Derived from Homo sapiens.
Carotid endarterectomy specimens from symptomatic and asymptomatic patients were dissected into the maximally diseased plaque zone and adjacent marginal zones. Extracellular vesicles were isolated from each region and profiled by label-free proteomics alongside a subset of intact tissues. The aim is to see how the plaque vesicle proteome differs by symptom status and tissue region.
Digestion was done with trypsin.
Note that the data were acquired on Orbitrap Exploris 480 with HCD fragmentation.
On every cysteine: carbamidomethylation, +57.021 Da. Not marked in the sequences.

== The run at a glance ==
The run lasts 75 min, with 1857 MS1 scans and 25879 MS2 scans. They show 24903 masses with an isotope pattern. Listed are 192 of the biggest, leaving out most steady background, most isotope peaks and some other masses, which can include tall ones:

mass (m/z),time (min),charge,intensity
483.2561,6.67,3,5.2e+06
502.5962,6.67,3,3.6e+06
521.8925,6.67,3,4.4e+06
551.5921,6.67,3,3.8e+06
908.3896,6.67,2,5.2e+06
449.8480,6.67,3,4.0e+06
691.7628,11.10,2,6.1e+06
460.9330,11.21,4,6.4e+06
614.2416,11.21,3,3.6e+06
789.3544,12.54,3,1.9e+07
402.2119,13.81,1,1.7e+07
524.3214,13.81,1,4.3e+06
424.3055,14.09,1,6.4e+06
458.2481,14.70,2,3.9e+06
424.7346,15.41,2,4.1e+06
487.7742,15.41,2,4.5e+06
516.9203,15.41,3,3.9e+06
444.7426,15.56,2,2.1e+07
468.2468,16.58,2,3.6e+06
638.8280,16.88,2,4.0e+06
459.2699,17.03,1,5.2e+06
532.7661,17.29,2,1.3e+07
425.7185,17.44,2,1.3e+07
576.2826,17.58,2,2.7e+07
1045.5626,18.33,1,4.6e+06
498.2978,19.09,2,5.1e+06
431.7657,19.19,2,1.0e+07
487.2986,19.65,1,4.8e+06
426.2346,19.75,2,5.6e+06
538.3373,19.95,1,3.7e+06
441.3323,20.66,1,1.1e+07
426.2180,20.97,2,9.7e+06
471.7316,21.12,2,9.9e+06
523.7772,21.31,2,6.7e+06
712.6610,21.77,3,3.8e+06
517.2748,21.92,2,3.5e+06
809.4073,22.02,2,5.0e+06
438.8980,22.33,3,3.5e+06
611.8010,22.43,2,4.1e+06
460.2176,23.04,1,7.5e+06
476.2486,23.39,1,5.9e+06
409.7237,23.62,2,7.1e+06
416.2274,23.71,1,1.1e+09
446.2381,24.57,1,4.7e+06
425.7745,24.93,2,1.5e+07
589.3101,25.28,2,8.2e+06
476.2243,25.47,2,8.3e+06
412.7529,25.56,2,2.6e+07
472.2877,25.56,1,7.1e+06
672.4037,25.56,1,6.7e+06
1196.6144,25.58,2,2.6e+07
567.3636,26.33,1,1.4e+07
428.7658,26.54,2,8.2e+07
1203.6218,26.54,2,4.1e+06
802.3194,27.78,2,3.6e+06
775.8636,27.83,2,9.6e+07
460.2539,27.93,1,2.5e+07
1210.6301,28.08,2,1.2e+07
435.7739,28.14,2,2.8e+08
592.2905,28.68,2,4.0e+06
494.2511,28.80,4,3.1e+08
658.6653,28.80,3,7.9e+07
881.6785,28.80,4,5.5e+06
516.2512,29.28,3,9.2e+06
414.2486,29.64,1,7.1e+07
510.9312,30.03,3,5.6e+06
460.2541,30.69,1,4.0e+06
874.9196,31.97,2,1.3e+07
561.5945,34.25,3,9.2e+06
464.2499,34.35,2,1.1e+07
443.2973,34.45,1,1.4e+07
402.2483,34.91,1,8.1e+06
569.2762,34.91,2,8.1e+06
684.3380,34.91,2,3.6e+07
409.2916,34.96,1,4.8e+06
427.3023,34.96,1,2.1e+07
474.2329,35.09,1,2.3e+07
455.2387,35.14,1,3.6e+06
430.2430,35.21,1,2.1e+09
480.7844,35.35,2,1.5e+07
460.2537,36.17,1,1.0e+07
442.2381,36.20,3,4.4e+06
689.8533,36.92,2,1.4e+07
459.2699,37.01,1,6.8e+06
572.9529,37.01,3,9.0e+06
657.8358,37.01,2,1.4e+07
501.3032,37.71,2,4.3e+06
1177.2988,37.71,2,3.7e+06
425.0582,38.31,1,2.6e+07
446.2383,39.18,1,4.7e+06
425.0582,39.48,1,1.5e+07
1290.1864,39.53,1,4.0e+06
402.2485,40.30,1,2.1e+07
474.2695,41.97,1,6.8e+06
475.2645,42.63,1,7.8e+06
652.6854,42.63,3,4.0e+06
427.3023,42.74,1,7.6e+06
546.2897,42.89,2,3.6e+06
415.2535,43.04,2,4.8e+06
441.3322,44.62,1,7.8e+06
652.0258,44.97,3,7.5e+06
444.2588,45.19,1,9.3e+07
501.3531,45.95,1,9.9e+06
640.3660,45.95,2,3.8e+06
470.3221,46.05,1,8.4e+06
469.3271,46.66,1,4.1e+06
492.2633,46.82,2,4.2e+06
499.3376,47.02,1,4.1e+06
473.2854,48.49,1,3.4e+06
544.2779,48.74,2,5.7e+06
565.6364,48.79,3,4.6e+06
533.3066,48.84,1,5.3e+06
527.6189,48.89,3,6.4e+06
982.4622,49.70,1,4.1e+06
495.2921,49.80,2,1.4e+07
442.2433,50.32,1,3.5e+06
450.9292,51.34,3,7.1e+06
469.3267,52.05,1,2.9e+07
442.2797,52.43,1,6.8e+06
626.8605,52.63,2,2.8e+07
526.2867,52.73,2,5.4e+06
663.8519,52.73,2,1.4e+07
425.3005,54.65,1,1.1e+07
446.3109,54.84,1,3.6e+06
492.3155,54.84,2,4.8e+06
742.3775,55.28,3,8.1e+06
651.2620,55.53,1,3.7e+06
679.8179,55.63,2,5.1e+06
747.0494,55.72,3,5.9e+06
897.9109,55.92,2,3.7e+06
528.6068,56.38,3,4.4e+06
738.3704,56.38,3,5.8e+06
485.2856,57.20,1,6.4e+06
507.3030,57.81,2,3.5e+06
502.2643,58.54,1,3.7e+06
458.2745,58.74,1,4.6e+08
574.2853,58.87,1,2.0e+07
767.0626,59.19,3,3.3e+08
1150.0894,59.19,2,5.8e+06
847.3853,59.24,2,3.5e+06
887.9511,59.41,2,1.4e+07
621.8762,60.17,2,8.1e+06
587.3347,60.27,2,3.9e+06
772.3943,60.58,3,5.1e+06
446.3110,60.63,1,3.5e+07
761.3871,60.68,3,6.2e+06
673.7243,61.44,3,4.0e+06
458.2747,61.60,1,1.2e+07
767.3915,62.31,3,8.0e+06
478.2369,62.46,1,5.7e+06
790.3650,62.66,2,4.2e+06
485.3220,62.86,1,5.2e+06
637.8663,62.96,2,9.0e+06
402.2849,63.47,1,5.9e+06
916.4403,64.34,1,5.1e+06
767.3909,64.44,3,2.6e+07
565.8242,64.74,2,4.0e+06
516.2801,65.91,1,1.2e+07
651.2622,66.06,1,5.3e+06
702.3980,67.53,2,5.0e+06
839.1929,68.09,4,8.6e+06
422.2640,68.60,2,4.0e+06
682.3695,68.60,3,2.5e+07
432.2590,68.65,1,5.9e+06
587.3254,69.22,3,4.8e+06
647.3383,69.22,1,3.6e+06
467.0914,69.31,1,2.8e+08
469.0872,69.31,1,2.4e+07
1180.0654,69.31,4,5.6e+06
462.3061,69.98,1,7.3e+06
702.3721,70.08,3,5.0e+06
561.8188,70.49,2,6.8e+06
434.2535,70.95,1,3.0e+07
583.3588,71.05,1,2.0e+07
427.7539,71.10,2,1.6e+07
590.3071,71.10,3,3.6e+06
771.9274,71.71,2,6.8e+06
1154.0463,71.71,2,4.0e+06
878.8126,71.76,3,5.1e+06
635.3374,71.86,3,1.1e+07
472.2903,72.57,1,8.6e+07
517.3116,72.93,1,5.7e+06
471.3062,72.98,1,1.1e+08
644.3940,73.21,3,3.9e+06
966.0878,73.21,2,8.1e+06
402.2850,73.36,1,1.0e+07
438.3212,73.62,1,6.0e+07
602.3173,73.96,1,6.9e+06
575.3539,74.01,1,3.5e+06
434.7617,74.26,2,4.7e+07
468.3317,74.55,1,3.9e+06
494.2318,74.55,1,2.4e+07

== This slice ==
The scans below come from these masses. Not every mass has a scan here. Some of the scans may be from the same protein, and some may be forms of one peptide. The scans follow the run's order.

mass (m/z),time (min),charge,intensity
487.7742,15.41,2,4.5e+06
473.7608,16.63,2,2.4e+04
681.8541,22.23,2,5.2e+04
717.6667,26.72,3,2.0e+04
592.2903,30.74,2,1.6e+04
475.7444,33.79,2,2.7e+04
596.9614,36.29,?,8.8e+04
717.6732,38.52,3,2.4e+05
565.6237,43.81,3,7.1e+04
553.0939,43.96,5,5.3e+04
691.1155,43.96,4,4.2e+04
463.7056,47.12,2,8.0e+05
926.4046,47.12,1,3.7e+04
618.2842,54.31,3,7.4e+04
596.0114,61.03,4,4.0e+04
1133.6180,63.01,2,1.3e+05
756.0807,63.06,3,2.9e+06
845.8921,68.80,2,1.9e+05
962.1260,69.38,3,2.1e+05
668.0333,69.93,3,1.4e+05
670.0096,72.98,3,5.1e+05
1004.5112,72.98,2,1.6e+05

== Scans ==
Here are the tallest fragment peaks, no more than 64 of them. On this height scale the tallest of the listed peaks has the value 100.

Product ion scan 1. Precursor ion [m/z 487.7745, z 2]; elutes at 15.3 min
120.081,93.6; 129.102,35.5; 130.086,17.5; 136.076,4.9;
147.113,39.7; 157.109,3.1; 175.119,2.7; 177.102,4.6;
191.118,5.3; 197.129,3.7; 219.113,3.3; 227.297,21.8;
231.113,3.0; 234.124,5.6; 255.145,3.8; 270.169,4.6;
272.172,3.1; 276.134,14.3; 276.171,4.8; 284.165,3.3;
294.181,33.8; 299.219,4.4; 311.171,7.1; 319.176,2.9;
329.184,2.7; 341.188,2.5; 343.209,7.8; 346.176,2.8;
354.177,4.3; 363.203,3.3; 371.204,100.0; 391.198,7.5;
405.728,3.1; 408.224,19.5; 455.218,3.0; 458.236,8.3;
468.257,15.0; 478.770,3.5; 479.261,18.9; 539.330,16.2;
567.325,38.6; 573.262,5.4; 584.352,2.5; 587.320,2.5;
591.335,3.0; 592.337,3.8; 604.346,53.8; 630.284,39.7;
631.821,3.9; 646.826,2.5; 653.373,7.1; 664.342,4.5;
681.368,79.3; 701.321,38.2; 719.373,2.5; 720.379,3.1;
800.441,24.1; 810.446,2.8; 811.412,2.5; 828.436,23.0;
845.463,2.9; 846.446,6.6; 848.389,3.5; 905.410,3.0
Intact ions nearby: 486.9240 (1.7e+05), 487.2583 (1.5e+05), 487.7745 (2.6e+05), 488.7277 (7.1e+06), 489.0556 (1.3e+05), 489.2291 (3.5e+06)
Peptide: RVDPVNFK (confidence 0.99)
From: Hemoglobin subunit alpha (HBA1, P69905) (or a close relative)
Fragment ions: 120.081 [Imm-F] | 129.102 [y1-H2O] | 130.086 [y1-NH3] | 147.113 [y1] | 197.129 [internal PV] | 276.171 [y2-H2O] | 284.165 [b5++] | 294.181 [y2] | 311.171 [internal PVN] | 341.188 [b6++] | 343.209 [a3] | 354.177 [b3-NH3] | 371.204 [b3] | 391.198 [y3-NH3] | 408.224 [y3] | 468.257 [b4] | 478.770 [precursor-H2O++] | 479.261 [precursor-NH3++] | 539.330 [a5] | 567.325 [b5] | 587.320 [y5-NH3] | 604.346 [y5] | 653.373 [a6] | 664.342 [b6-NH3] | 681.368 [b6] | 719.373 [y6] | 800.441 [a7] | 811.412 [b7-NH3] | 828.436 [b7]

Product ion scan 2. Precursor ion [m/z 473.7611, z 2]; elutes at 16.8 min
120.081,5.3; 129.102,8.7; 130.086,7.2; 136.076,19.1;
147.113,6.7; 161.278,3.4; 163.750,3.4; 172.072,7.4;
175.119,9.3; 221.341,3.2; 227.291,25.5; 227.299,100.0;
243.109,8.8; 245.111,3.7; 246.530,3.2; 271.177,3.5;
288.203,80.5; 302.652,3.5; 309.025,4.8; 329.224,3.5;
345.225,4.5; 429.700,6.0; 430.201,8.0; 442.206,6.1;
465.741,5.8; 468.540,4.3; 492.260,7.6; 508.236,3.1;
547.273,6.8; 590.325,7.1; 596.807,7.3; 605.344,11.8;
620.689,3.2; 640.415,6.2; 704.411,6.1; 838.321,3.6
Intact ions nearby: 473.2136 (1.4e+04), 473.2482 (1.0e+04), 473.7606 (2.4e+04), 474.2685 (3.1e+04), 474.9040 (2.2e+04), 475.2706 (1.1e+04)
Peptide: NGAVIM[+15.9949]AVR (confidence 0.90)
From: Peroxiredoxin-like 2A (PRXL2A, Q9BRX8)
Fragment ions: 172.072 [b2] | 175.119 [y1] | 243.109 [b3] | 345.225 [y3] | 492.260 [y4] | 605.344 [y5] | 640.415 [y6-CH4SO] | 704.411 [y6]

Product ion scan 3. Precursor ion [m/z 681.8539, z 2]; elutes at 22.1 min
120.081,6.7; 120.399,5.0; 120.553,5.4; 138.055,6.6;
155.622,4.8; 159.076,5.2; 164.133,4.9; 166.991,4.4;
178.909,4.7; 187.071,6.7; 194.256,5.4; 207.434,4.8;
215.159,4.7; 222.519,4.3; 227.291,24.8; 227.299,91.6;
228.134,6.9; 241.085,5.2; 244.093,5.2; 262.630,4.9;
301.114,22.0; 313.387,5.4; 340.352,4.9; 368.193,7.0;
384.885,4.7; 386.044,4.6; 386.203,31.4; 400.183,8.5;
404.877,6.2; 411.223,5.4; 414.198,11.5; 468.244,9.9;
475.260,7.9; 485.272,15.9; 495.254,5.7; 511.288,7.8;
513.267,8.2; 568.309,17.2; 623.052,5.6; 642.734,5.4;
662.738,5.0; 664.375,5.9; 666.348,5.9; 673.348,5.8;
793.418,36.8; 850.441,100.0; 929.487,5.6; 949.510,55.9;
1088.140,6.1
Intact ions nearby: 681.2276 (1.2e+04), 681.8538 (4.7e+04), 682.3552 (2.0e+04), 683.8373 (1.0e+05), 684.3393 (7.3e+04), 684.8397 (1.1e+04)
Peptide: GEGGIVGPQGPP[+15.9949]GPK (confidence 0.65)
From: Collagen alpha-1(VIII) chain (COL8A1, P27658), if the peptide is right
Fragment ions: 159.076 [a2] | 187.071 [b2] | 228.134 [internal GGI] | 244.093 [b3] | 301.114 [b4] | 386.203 [a5] | 414.198 [b5] | 475.260 [y10++] | 485.272 [a6] | 495.254 [b6-H2O] | 511.288 [y5] | 513.267 [b6] | 568.309 [y6] | 793.418 [y8] | 850.441 [y9] | 949.510 [y10]

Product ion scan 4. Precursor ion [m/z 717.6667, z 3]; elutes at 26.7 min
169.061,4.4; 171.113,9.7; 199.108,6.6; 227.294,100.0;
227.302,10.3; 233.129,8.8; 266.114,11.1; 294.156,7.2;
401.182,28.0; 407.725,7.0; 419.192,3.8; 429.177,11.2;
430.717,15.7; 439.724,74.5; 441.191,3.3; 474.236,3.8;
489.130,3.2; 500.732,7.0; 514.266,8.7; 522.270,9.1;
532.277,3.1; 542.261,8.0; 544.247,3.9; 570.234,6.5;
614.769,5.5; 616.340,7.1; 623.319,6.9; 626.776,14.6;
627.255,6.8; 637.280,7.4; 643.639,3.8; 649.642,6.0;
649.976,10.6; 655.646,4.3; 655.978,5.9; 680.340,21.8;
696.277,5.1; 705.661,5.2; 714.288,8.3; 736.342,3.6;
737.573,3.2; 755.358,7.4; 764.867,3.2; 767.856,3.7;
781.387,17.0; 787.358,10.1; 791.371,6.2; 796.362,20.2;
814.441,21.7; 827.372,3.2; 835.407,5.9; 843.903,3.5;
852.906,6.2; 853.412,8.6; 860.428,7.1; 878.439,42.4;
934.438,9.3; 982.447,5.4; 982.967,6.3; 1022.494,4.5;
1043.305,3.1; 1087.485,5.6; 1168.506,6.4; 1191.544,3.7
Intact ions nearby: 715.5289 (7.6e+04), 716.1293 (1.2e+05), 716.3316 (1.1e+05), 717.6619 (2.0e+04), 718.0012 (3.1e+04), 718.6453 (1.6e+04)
Peptide: EGPYIGHVM[+15.9949]EGSPTGTTVM[+15.9949]R (confidence 0.99)
From: Cadherin-13 (CDH13, P55290)
Fragment ions: 169.061 [b2-H2O] | 171.113 [internal IG] | 199.108 [internal PT] | 266.114 [b3-H2O] | 294.156 [internal GHV] | 407.725 [y8-CH4SO++] | 429.177 [b4-H2O] | 430.717 [y8-H2O++] | 439.724 [y8++] | 441.191 [internal GHVM[+15.9949]] | 474.236 [y9-H2O++] | 500.732 [b9++] | 522.270 [y4] | 542.261 [b5-H2O] | 616.340 [y6-CH4SO] | 623.319 [y5] | 637.280 [b12++] | 655.646 [y18+++] | 655.978 [y18+++ M+1] | 680.340 [y6] | 767.856 [y14++] | 781.387 [y7] | 787.358 [y15-H2O++] | 796.362 [y15++] | 814.441 [y8-CH4SO] | 835.407 [b8-H2O] | 843.903 [y16-H2O++] | 852.906 [y16++] | 853.412 [y16++ M+1] | 860.428 [y8-H2O] | 878.439 [y8] | 934.438 [y17++] | 982.447 [b9-H2O] | 982.967 [y18++] | 1022.494 [y10] | 1168.506 [b11-H2O]

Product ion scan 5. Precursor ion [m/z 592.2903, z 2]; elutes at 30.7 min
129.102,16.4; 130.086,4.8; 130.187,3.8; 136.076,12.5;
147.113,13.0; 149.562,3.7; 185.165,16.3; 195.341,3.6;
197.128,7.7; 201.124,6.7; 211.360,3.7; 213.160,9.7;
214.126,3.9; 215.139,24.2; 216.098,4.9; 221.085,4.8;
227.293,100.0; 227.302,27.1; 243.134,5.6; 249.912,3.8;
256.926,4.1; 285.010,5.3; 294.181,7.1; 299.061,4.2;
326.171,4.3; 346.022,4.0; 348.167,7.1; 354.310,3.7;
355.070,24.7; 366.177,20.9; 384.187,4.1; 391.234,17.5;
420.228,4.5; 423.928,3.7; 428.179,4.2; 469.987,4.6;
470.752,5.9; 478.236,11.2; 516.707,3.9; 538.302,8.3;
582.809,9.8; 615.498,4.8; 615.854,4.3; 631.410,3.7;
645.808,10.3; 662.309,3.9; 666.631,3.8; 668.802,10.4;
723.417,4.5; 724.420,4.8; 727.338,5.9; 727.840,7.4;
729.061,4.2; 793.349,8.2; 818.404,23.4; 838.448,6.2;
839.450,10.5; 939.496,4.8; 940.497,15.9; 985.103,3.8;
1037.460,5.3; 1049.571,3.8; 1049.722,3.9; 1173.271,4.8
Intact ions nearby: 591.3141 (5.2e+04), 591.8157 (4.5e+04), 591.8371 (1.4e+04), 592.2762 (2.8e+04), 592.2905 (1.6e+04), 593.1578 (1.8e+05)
Peptide: DLHPNTDPFK (confidence 0.99)
From: Cadherin-13 (CDH13, P55290)
Fragment ions: 129.102 [y1-H2O] | 130.086 [y1-NH3] | 147.113 [y1] | 201.124 [a2] | 294.181 [y2] | 348.167 [b3-H2O] | 366.177 [b3] | 391.234 [y3] | 428.179 [internal PNTD] | 478.236 [y8++] | 793.349 [b7] | 818.404 [y7] | 1037.460 [b9]

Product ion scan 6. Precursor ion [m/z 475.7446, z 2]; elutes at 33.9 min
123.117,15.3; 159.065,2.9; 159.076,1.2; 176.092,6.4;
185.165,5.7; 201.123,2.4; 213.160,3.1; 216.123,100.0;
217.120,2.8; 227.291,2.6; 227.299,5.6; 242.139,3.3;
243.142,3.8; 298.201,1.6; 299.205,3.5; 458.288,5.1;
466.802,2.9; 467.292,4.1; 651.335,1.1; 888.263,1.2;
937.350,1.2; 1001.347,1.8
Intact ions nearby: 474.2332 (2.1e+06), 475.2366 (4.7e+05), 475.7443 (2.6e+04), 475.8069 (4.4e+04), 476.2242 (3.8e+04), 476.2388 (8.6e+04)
Peptide: GEIFLDEK (confidence 0.60)
From: Peroxiredoxin-like 2A (PRXL2A, Q9BRX8), if the peptide is right
Fragment ions: 159.076 [a2] | 651.335 [y5]

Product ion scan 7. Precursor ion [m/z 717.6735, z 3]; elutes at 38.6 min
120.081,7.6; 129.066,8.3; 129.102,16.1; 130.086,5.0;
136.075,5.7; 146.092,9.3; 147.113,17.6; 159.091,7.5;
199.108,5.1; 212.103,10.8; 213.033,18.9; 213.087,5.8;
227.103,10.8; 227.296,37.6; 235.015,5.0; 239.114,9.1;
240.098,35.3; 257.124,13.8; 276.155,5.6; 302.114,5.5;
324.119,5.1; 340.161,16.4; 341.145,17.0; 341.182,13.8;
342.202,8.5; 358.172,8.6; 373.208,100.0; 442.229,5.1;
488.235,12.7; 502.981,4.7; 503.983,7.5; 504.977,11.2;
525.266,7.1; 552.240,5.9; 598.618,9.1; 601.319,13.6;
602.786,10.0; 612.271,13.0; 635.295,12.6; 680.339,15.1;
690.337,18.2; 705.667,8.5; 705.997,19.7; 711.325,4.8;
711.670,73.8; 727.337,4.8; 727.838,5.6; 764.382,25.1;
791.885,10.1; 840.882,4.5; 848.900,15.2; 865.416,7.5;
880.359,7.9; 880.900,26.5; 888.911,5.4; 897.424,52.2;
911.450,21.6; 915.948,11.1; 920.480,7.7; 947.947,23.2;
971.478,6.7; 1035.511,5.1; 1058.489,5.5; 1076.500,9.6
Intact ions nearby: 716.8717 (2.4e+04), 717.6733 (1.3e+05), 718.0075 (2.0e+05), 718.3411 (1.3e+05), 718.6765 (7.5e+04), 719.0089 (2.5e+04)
Peptide: QQTPDKPSPNM[+15.9949]FYIDPEK (confidence 0.99)
From: Cadherin-13 (CDH13, P55290)
Fragment ions: 120.081 [Imm-F] | 129.102 [y1-H2O] | 130.086 [y1-NH3] | 136.075 [Imm-Y] | 147.113 [y1] | 199.108 [internal TP] | 212.103 [internal PN] | 213.087 [internal PD] | 227.103 [internal PE] | 239.114 [b2-H2O] | 240.098 [b2-NH3] | 257.124 [b2] | 276.155 [y2] | 340.161 [b3-H2O] | 341.145 [b3-NH3] | 341.182 [internal PDK] | 358.172 [b3] | 373.208 [y3] | 442.229 [internal TPDK] | 488.235 [y4] | 525.266 [internal PDKPS] | 552.240 [b5-H2O] | 598.618 [y15+++] | 601.319 [y5] | 612.271 [b11-NH3++] | 635.295 [y10++] | 680.339 [b6-H2O] | 711.670 [precursor-H2O+++] | 727.337 [y12++] | 727.838 [y12++ M+1] | 764.382 [y6] | 848.900 [y14++] | 880.900 [b15-H2O++] | 888.911 [y15-NH3++] | 897.424 [y15++] | 911.450 [y7] | 915.948 [y16-CH4SO++] | 947.947 [y16++] | 1058.489 [y8] | 1076.500 [b10-NH3]

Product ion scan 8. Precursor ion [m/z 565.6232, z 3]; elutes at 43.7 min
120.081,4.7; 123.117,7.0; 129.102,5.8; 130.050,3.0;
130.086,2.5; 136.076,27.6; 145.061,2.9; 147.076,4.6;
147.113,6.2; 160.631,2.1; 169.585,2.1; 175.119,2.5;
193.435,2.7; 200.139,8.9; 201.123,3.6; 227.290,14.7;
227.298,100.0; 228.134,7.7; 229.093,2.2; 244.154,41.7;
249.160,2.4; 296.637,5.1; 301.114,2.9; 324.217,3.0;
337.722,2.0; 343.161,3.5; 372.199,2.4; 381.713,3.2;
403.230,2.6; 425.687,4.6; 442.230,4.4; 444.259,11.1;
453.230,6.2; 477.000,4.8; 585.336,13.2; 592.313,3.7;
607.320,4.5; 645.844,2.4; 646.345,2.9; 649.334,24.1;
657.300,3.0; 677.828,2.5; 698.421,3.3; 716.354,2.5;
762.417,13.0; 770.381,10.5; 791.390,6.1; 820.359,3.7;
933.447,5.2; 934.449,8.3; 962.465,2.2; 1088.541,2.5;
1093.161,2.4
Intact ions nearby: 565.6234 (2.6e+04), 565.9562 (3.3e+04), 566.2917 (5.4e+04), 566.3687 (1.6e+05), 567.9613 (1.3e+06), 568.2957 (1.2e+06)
Peptide: INIHEYYLGNM[+15.9949]LAK (confidence 0.99)
From: Endoplasmic reticulum lectin 1 (ERLEC1, Q96DZ1)
Fragment ions: 129.102 [y1-H2O] | 130.086 [y1-NH3] | 136.076 [Imm-Y] | 147.113 [y1] | 200.139 [a2] | 201.123 [y2-NH3] | 228.134 [b2] | 381.713 [y7++] | 585.336 [y6-CH4SO] | 592.313 [y5] | 607.320 [b5] | 649.334 [y6] | 677.828 [y11++] | 698.421 [y7-CH4SO] | 762.417 [y7] | 770.381 [b6] | 791.390 [y13++] | 933.447 [b7] | 1088.541 [y9]

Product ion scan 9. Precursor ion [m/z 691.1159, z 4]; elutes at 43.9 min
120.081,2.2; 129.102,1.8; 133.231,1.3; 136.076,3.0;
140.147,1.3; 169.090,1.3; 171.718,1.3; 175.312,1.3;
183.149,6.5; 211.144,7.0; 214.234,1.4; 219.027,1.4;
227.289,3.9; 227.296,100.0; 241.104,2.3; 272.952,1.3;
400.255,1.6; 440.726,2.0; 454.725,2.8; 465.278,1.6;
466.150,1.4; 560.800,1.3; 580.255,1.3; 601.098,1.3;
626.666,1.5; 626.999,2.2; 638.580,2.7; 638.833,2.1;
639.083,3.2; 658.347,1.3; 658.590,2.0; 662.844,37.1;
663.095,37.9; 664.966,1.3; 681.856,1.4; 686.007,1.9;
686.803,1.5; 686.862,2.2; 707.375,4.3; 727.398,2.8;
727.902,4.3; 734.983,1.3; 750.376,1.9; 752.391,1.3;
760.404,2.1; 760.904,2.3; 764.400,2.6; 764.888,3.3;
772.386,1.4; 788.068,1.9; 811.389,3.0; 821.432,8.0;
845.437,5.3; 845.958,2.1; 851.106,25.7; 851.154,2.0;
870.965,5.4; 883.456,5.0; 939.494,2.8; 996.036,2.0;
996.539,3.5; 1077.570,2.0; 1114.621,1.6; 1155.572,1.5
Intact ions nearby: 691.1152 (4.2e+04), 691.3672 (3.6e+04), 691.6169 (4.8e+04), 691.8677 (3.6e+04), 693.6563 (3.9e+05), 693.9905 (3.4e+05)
Peptide: IPPYHYIHVLDQNSNVSRVEVGPK (confidence 0.90)
From: Major vault protein (MVP, Q14764)
Fragment ions: 129.102 [y1-H2O] | 136.076 [Imm-Y] | 183.149 [a2] | 211.144 [b2] | 400.255 [y4] | 560.800 [b9++] | 626.666 [y17+++] | 626.999 [y17+++ M+1] | 638.580 [y22++++] | 638.833 [y22++++ M+1] | 639.083 [y22++++ M+2] | 662.844 [y23++++] | 663.095 [y23++++ M+1] | 686.862 [precursor-NH3++++] | 707.375 [y13++] | 764.400 [y20+++] | 764.888 [y14++] | 788.068 [b20+++] | 811.389 [internal PYHYIH] | 821.432 [y15++] | 851.106 [y22+++] | 870.965 [y16++] | 883.456 [y23+++] | 939.494 [y17++] | 996.036 [y18++] | 996.539 [y18++ M+1] | 1077.570 [y19++]

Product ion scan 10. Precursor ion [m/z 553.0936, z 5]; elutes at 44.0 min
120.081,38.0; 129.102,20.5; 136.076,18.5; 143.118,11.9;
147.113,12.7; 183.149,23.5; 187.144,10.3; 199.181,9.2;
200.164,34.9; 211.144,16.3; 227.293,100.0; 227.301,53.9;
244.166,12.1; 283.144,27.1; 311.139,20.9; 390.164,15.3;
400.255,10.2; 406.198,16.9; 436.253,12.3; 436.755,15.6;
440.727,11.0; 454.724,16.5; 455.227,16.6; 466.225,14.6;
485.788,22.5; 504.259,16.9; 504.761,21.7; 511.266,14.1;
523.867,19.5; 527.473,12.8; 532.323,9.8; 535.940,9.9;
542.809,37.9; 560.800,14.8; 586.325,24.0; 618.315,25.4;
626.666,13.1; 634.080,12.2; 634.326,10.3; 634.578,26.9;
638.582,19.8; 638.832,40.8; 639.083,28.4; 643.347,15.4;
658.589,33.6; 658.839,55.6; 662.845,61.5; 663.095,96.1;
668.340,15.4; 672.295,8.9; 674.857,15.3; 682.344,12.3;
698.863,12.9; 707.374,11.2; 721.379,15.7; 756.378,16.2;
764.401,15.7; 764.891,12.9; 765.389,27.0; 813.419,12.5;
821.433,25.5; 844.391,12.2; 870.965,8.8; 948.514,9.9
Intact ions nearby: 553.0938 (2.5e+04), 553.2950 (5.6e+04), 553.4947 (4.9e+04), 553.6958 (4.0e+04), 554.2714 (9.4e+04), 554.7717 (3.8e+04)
The same neutral mass as scan 9, in a different charge state and at about the same time. The peaks in common include scan 9's b9++, y4, y13++, y14++, y15++, y16++, y17+++ and y20+++.
Peptide: IPPYHYIHVLDQNSNVSRVEVGPK (confidence 0.99)
From: Major vault protein (MVP, Q14764)
Fragment ions: 129.102 [y1-H2O] | 136.076 [Imm-Y] | 147.113 [y1] | 183.149 [a2] | 211.144 [b2] | 244.166 [y2] | 400.255 [y4] | 436.253 [y8++] | 485.788 [y9++] | 511.266 [b8++] | 542.809 [y10++] | 560.800 [b9++] | 586.325 [y11++] | 626.666 [y17+++] | 643.347 [y12++] | 674.857 [b11++] | 698.863 [y13-NH3++] | 707.374 [y13++] | 756.378 [y14-NH3++] | 764.401 [y20+++] | 764.891 [y14++] | 821.433 [y15++] | 870.965 [y16++]

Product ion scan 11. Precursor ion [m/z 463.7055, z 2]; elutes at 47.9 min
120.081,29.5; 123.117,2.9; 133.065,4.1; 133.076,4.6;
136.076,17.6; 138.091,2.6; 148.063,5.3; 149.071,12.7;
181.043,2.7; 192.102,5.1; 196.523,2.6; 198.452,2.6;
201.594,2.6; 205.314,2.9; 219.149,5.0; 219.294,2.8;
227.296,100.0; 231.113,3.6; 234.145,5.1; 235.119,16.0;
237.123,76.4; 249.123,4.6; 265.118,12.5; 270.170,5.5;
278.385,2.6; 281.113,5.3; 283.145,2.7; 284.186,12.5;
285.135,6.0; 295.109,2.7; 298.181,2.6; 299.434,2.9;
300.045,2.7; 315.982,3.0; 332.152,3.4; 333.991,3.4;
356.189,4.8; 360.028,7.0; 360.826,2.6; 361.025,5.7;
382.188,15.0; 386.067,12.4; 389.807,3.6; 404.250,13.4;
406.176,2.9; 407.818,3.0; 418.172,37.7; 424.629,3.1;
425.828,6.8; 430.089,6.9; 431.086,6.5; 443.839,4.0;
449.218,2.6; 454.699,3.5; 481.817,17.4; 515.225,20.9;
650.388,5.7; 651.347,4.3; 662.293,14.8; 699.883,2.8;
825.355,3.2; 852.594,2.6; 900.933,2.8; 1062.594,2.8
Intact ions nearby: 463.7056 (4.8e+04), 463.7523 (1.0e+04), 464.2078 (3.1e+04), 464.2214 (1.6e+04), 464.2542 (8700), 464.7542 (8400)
Peptide: TYFPHFD (confidence 0.95)
From: Hemoglobin subunit alpha (HBA1, P69905) (or a close relative)
Fragment ions: 120.081 [Imm-F] | 136.076 [Imm-Y] | 237.123 [a2] | 265.118 [b2] | 281.113 [y2] | 382.188 [internal FPH] | 418.172 [y3] | 454.699 [precursor-H2O++] | 515.225 [y4] | 662.293 [y5] | 825.355 [y6]

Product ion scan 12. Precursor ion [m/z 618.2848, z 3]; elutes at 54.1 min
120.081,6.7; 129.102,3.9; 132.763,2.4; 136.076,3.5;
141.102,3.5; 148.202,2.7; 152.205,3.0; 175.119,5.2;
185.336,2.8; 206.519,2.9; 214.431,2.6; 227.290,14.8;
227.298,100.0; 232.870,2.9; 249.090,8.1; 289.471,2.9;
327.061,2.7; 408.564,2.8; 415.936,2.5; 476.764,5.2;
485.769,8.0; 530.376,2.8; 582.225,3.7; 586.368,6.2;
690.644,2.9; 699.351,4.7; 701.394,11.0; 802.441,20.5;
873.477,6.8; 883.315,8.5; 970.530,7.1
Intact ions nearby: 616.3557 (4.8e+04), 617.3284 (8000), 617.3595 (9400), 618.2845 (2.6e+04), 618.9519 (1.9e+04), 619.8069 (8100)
Peptide: M[+15.9949]TAFDADDPATDNALLR (confidence 0.99)
From: Cadherin-13 (CDH13, P55290)
Fragment ions: 120.081 [Imm-F] | 175.119 [y1] | 249.090 [b2] | 476.764 [y9-H2O++] | 485.769 [y9++] | 582.225 [b5] | 586.368 [y5] | 701.394 [y6] | 802.441 [y7] | 873.477 [y8] | 883.315 [b8] | 970.530 [y9]

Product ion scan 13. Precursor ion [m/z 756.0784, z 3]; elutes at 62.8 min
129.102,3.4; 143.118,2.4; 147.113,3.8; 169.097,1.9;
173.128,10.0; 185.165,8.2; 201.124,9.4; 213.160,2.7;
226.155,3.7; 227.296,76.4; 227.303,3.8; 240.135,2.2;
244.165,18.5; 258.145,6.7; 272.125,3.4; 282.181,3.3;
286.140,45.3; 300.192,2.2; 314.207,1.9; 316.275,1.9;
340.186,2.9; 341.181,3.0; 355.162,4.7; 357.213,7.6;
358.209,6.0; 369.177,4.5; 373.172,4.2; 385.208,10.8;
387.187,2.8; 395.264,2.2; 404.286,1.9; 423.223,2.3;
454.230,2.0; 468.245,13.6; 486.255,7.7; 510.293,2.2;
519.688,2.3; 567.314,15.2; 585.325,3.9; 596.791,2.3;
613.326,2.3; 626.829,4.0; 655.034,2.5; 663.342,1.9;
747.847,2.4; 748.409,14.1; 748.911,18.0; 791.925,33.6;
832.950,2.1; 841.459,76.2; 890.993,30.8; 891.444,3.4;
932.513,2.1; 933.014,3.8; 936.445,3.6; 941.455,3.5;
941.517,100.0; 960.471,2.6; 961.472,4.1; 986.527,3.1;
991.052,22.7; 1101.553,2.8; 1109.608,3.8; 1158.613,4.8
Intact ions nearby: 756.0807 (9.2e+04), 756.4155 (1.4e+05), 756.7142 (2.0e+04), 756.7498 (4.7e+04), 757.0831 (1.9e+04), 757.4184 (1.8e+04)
Peptide: GDIVTVVSPALLDRETLENPK (confidence 0.99)
From: Cadherin-13 (CDH13, P55290)
Fragment ions: 129.102 [y1-H2O] | 147.113 [y1] | 169.097 [internal PA] | 173.128 [internal VT-CO] | 185.165 [internal IV-CO] | 201.124 [internal VT] | 213.160 [internal IV] | 226.155 [y2-H2O] | 244.165 [y2] | 258.145 [a3] | 282.181 [internal PAL] | 286.140 [b3] | 300.192 [internal VTV] | 314.207 [internal IVT] | 341.181 [y3-NH3] | 357.213 [a4] | 358.209 [y3] | 385.208 [b4] | 395.264 [internal PALL] | 454.230 [internal LENP] | 468.245 [b5-H2O] | 486.255 [b5] | 510.293 [internal PALLD] | 567.314 [b6-H2O] | 585.325 [b6] | 748.409 [y13++] | 748.911 [y13++ M+1] | 791.925 [y14++] | 832.950 [y15-NH3++] | 841.459 [y15++] | 890.993 [y16++] | 932.513 [y17-H2O++] | 933.014 [y17-H2O++ M+1] | 941.517 [y17++] | 986.527 [y8] | 991.052 [y18++] | 1101.553 [y9]

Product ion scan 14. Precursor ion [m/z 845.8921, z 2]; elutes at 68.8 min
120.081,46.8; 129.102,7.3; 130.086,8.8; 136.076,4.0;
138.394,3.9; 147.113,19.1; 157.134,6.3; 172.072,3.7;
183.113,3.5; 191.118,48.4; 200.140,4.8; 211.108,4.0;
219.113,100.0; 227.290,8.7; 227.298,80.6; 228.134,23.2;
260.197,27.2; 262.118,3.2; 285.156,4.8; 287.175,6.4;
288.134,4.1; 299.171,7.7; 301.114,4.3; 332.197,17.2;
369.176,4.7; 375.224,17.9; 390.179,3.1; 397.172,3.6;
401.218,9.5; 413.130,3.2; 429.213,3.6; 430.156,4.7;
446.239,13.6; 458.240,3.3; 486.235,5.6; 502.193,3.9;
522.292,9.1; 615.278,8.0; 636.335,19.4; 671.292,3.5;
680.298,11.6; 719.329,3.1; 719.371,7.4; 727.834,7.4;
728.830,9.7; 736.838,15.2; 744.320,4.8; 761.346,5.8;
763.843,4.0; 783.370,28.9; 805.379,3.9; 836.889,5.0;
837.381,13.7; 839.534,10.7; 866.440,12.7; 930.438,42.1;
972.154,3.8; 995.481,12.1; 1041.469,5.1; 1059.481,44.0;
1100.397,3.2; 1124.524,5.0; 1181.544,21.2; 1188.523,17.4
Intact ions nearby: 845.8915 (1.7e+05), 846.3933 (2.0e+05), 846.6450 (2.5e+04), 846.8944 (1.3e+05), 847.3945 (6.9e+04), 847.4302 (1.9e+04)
Peptide: FALNGEEFM[+15.9949]NFDLK (confidence 0.99)
From: IgG receptor FcRn large subunit p51 (FCGRT, P55899)
Fragment ions: 120.081 [Imm-F] | 129.102 [y1-H2O] | 130.086 [y1-NH3] | 147.113 [y1] | 172.072 [internal NG] | 191.118 [a2] | 200.140 [internal LN-CO] | 219.113 [b2] | 228.134 [internal LN] | 260.197 [y2] | 262.118 [internal NF] | 285.156 [internal LNG] | 299.171 [internal ALN] | 301.114 [internal NGE] | 332.197 [b3] | 375.224 [y3] | 429.213 [b4-NH3] | 430.156 [internal NGEE] | 446.239 [b4] | 486.235 [b5-NH3] | 522.292 [y4] | 615.278 [b6-NH3] | 636.335 [y5] | 671.292 [y11-H2O++] | 680.298 [y11++] | 719.371 [y6-CH4SO] | 727.834 [y12-H2O++] | 736.838 [y12++] | 744.320 [b7-NH3] | 761.346 [b7] | 763.843 [y13-NH3++] | 783.370 [y6] | 836.889 [precursor-H2O++] | 837.381 [precursor-NH3++] | 866.440 [y7-CH4SO] | 930.438 [y7] | 995.481 [y8-CH4SO] | 1041.469 [y8-H2O] | 1059.481 [y8] | 1124.524 [y9-CH4SO] | 1181.544 [y10-CH4SO] | 1188.523 [y9]

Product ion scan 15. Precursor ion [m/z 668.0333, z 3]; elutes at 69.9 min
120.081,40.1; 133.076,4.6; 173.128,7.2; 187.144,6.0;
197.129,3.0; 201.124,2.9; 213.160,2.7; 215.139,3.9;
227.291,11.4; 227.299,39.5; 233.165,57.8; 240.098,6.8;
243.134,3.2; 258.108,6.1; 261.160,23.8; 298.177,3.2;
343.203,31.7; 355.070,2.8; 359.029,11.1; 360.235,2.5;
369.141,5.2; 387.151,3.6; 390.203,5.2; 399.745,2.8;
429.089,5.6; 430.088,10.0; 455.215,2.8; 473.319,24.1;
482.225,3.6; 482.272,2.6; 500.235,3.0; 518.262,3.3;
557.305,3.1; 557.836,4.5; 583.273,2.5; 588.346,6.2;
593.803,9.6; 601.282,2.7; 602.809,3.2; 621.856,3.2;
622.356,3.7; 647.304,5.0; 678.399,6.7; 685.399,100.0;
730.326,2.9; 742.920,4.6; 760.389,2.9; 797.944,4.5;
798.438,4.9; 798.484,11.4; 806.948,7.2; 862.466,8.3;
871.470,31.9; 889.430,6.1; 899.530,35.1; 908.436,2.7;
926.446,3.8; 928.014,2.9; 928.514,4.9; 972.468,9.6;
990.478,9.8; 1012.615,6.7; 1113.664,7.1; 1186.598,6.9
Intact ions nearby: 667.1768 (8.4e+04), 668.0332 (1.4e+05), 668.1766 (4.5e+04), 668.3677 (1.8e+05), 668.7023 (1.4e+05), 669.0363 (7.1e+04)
Peptide: FLEQELETITIPDLRGK (confidence 0.99)
From: Phospholipid transfer protein (PLTP, P55058)
Fragment ions: 120.081 [Imm-F] | 187.144 [internal TI-CO] | 197.129 [internal TI-H2O] | 215.139 [internal TI] | 233.165 [a2] | 240.098 [internal EQ-H2O] | 243.134 [internal LE] | 258.108 [internal EQ] | 261.160 [b2] | 343.203 [y6++] | 360.235 [y3] | 369.141 [internal EQE-H2O] | 387.151 [internal EQE] | 390.203 [b3] | 399.745 [y7++] | 473.319 [y4] | 482.272 [internal PDLR] | 500.235 [internal LEQE] | 518.262 [b4] | 588.346 [y5] | 621.856 [y11++] | 622.356 [y11++ M+1] | 647.304 [b5] | 678.399 [y12++] | 685.399 [y6] | 742.920 [y13++] | 760.389 [b6] | 797.944 [y14-H2O++] | 798.438 [y14-NH3++] | 798.484 [y7] | 806.948 [y14++] | 862.466 [y15-H2O++] | 871.470 [y15++] | 889.430 [b7] | 899.530 [y8] | 928.014 [y16++] | 928.514 [y16++ M+1] | 972.468 [b8-H2O] | 990.478 [b8] | 1012.615 [y9] | 1113.664 [y10] | 1186.598 [b10-H2O]

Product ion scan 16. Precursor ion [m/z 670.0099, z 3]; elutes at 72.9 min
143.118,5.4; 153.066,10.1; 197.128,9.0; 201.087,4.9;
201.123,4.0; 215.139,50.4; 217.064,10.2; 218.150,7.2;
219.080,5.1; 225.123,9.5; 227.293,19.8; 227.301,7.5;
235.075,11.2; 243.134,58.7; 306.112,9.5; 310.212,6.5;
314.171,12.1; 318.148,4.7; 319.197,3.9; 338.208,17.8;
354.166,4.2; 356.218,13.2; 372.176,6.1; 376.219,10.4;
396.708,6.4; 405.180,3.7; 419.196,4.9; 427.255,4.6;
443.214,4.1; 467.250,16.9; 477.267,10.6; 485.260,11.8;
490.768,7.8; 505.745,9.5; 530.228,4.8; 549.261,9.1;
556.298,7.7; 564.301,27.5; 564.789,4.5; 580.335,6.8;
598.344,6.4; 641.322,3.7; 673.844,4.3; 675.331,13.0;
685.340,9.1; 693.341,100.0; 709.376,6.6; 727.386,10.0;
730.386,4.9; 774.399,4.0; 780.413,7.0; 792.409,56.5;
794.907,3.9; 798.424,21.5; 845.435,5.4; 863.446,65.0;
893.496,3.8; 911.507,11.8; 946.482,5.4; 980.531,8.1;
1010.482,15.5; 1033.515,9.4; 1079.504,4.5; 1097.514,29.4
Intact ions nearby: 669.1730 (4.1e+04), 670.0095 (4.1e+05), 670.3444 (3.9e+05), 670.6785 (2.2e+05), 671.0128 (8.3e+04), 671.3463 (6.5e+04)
Peptide: ELLELEALSM[+15.9949]AVESTGTAK (confidence 0.99)
From: Major vault protein (MVP, Q14764)
Fragment ions: 201.087 [internal EA] | 201.123 [y2-NH3] | 215.139 [a2] | 217.064 [internal SM[+15.9949]-H2O] | 218.150 [y2] | 219.080 [internal M[+15.9949]A] | 225.123 [b2-H2O] | 235.075 [internal SM[+15.9949]] | 243.134 [b2] | 306.112 [internal SM[+15.9949]A] | 314.171 [internal LEA] | 318.148 [internal M[+15.9949]AV] | 319.197 [y3] | 338.208 [b3-H2O] | 354.166 [internal ELE-H2O] | 356.218 [b3] | 372.176 [internal ELE] | 376.219 [y4] | 396.708 [y8++] | 405.180 [internal SM[+15.9949]AV] | 419.196 [internal ALSM[+15.9949]] | 427.255 [internal LEAL] | 443.214 [internal ELEA] | 467.250 [b4-H2O] | 477.267 [y5] | 485.260 [b4] | 505.745 [y10++] | 549.261 [y11++] | 564.301 [y6] | 580.335 [b5-H2O] | 598.344 [b5] | 641.322 [y13++] | 675.331 [y7-H2O] | 693.341 [y7] | 709.376 [b6-H2O] | 727.386 [b6] | 774.399 [y8-H2O] | 780.413 [b7-H2O] | 792.409 [y8] | 798.424 [b7] | 845.435 [y9-H2O] | 863.446 [y9] | 893.496 [b8-H2O] | 911.507 [b8] | 946.482 [y10-CH4SO] | 980.531 [b9-H2O] | 1010.482 [y10] | 1033.515 [y11-CH4SO] | 1079.504 [y11-H2O] | 1097.514 [y11]

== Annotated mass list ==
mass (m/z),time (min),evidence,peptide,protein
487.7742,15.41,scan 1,RVDPVNFK,HBA1 (or a close relative)
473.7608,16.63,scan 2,NGAVIM[+15.9949]AVR,PRXL2A
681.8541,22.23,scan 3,GEGGIVGPQGPP[+15.9949]GPK (uncertain),"COL8A1, if the peptide is right"
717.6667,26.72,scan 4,EGPYIGHVM[+15.9949]EGSPTGTTVM[+15.9949]R,CDH13
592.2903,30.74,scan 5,DLHPNTDPFK,CDH13
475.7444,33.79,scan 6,GEIFLDEK (uncertain),"PRXL2A, if the peptide is right"
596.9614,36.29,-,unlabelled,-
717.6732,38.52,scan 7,QQTPDKPSPNM[+15.9949]FYIDPEK,CDH13
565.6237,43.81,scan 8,INIHEYYLGNM[+15.9949]LAK,ERLEC1
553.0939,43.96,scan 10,IPPYHYIHVLDQNSNVSRVEVGPK,MVP
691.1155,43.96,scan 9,IPPYHYIHVLDQNSNVSRVEVGPK,MVP
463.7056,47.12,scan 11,TYFPHFD,HBA1 (or a close relative)
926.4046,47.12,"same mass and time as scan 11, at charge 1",TYFPHFD,HBA1 (or a close relative)
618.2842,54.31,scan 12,M[+15.9949]TAFDADDPATDNALLR,CDH13
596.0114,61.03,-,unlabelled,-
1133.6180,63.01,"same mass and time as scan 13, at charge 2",GDIVTVVSPALLDRETLENPK,CDH13
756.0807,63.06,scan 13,GDIVTVVSPALLDRETLENPK,CDH13
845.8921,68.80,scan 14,FALNGEEFM[+15.9949]NFDLK,FCGRT
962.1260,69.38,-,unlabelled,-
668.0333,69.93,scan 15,FLEQELETITIPDLRGK,PLTP
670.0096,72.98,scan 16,ELLELEALSM[+15.9949]AVESTGTAK,MVP
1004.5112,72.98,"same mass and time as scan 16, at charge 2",ELLELEALSM[+15.9949]AVESTGTAK,MVP

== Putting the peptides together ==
- Scans 1 and 11: 2 peptides of Hemoglobin subunit alpha (HBA1, P69905). These scans cover residues 42-48 and 93-100 of its 142 residues. Each could also come from a close relative.
- Scans 4, 5, 7, 12 and 13: 5 peptides of Cadherin-13 (CDH13, P55290). These scans cover residues 247-283, 288-326 and 610-619 of its 713 residues.
- Scans 9, 10 and 16: 2 peptides of Major vault protein (MVP, Q14764). These scans cover residues 10-33 and 705-723 of its 893 residues.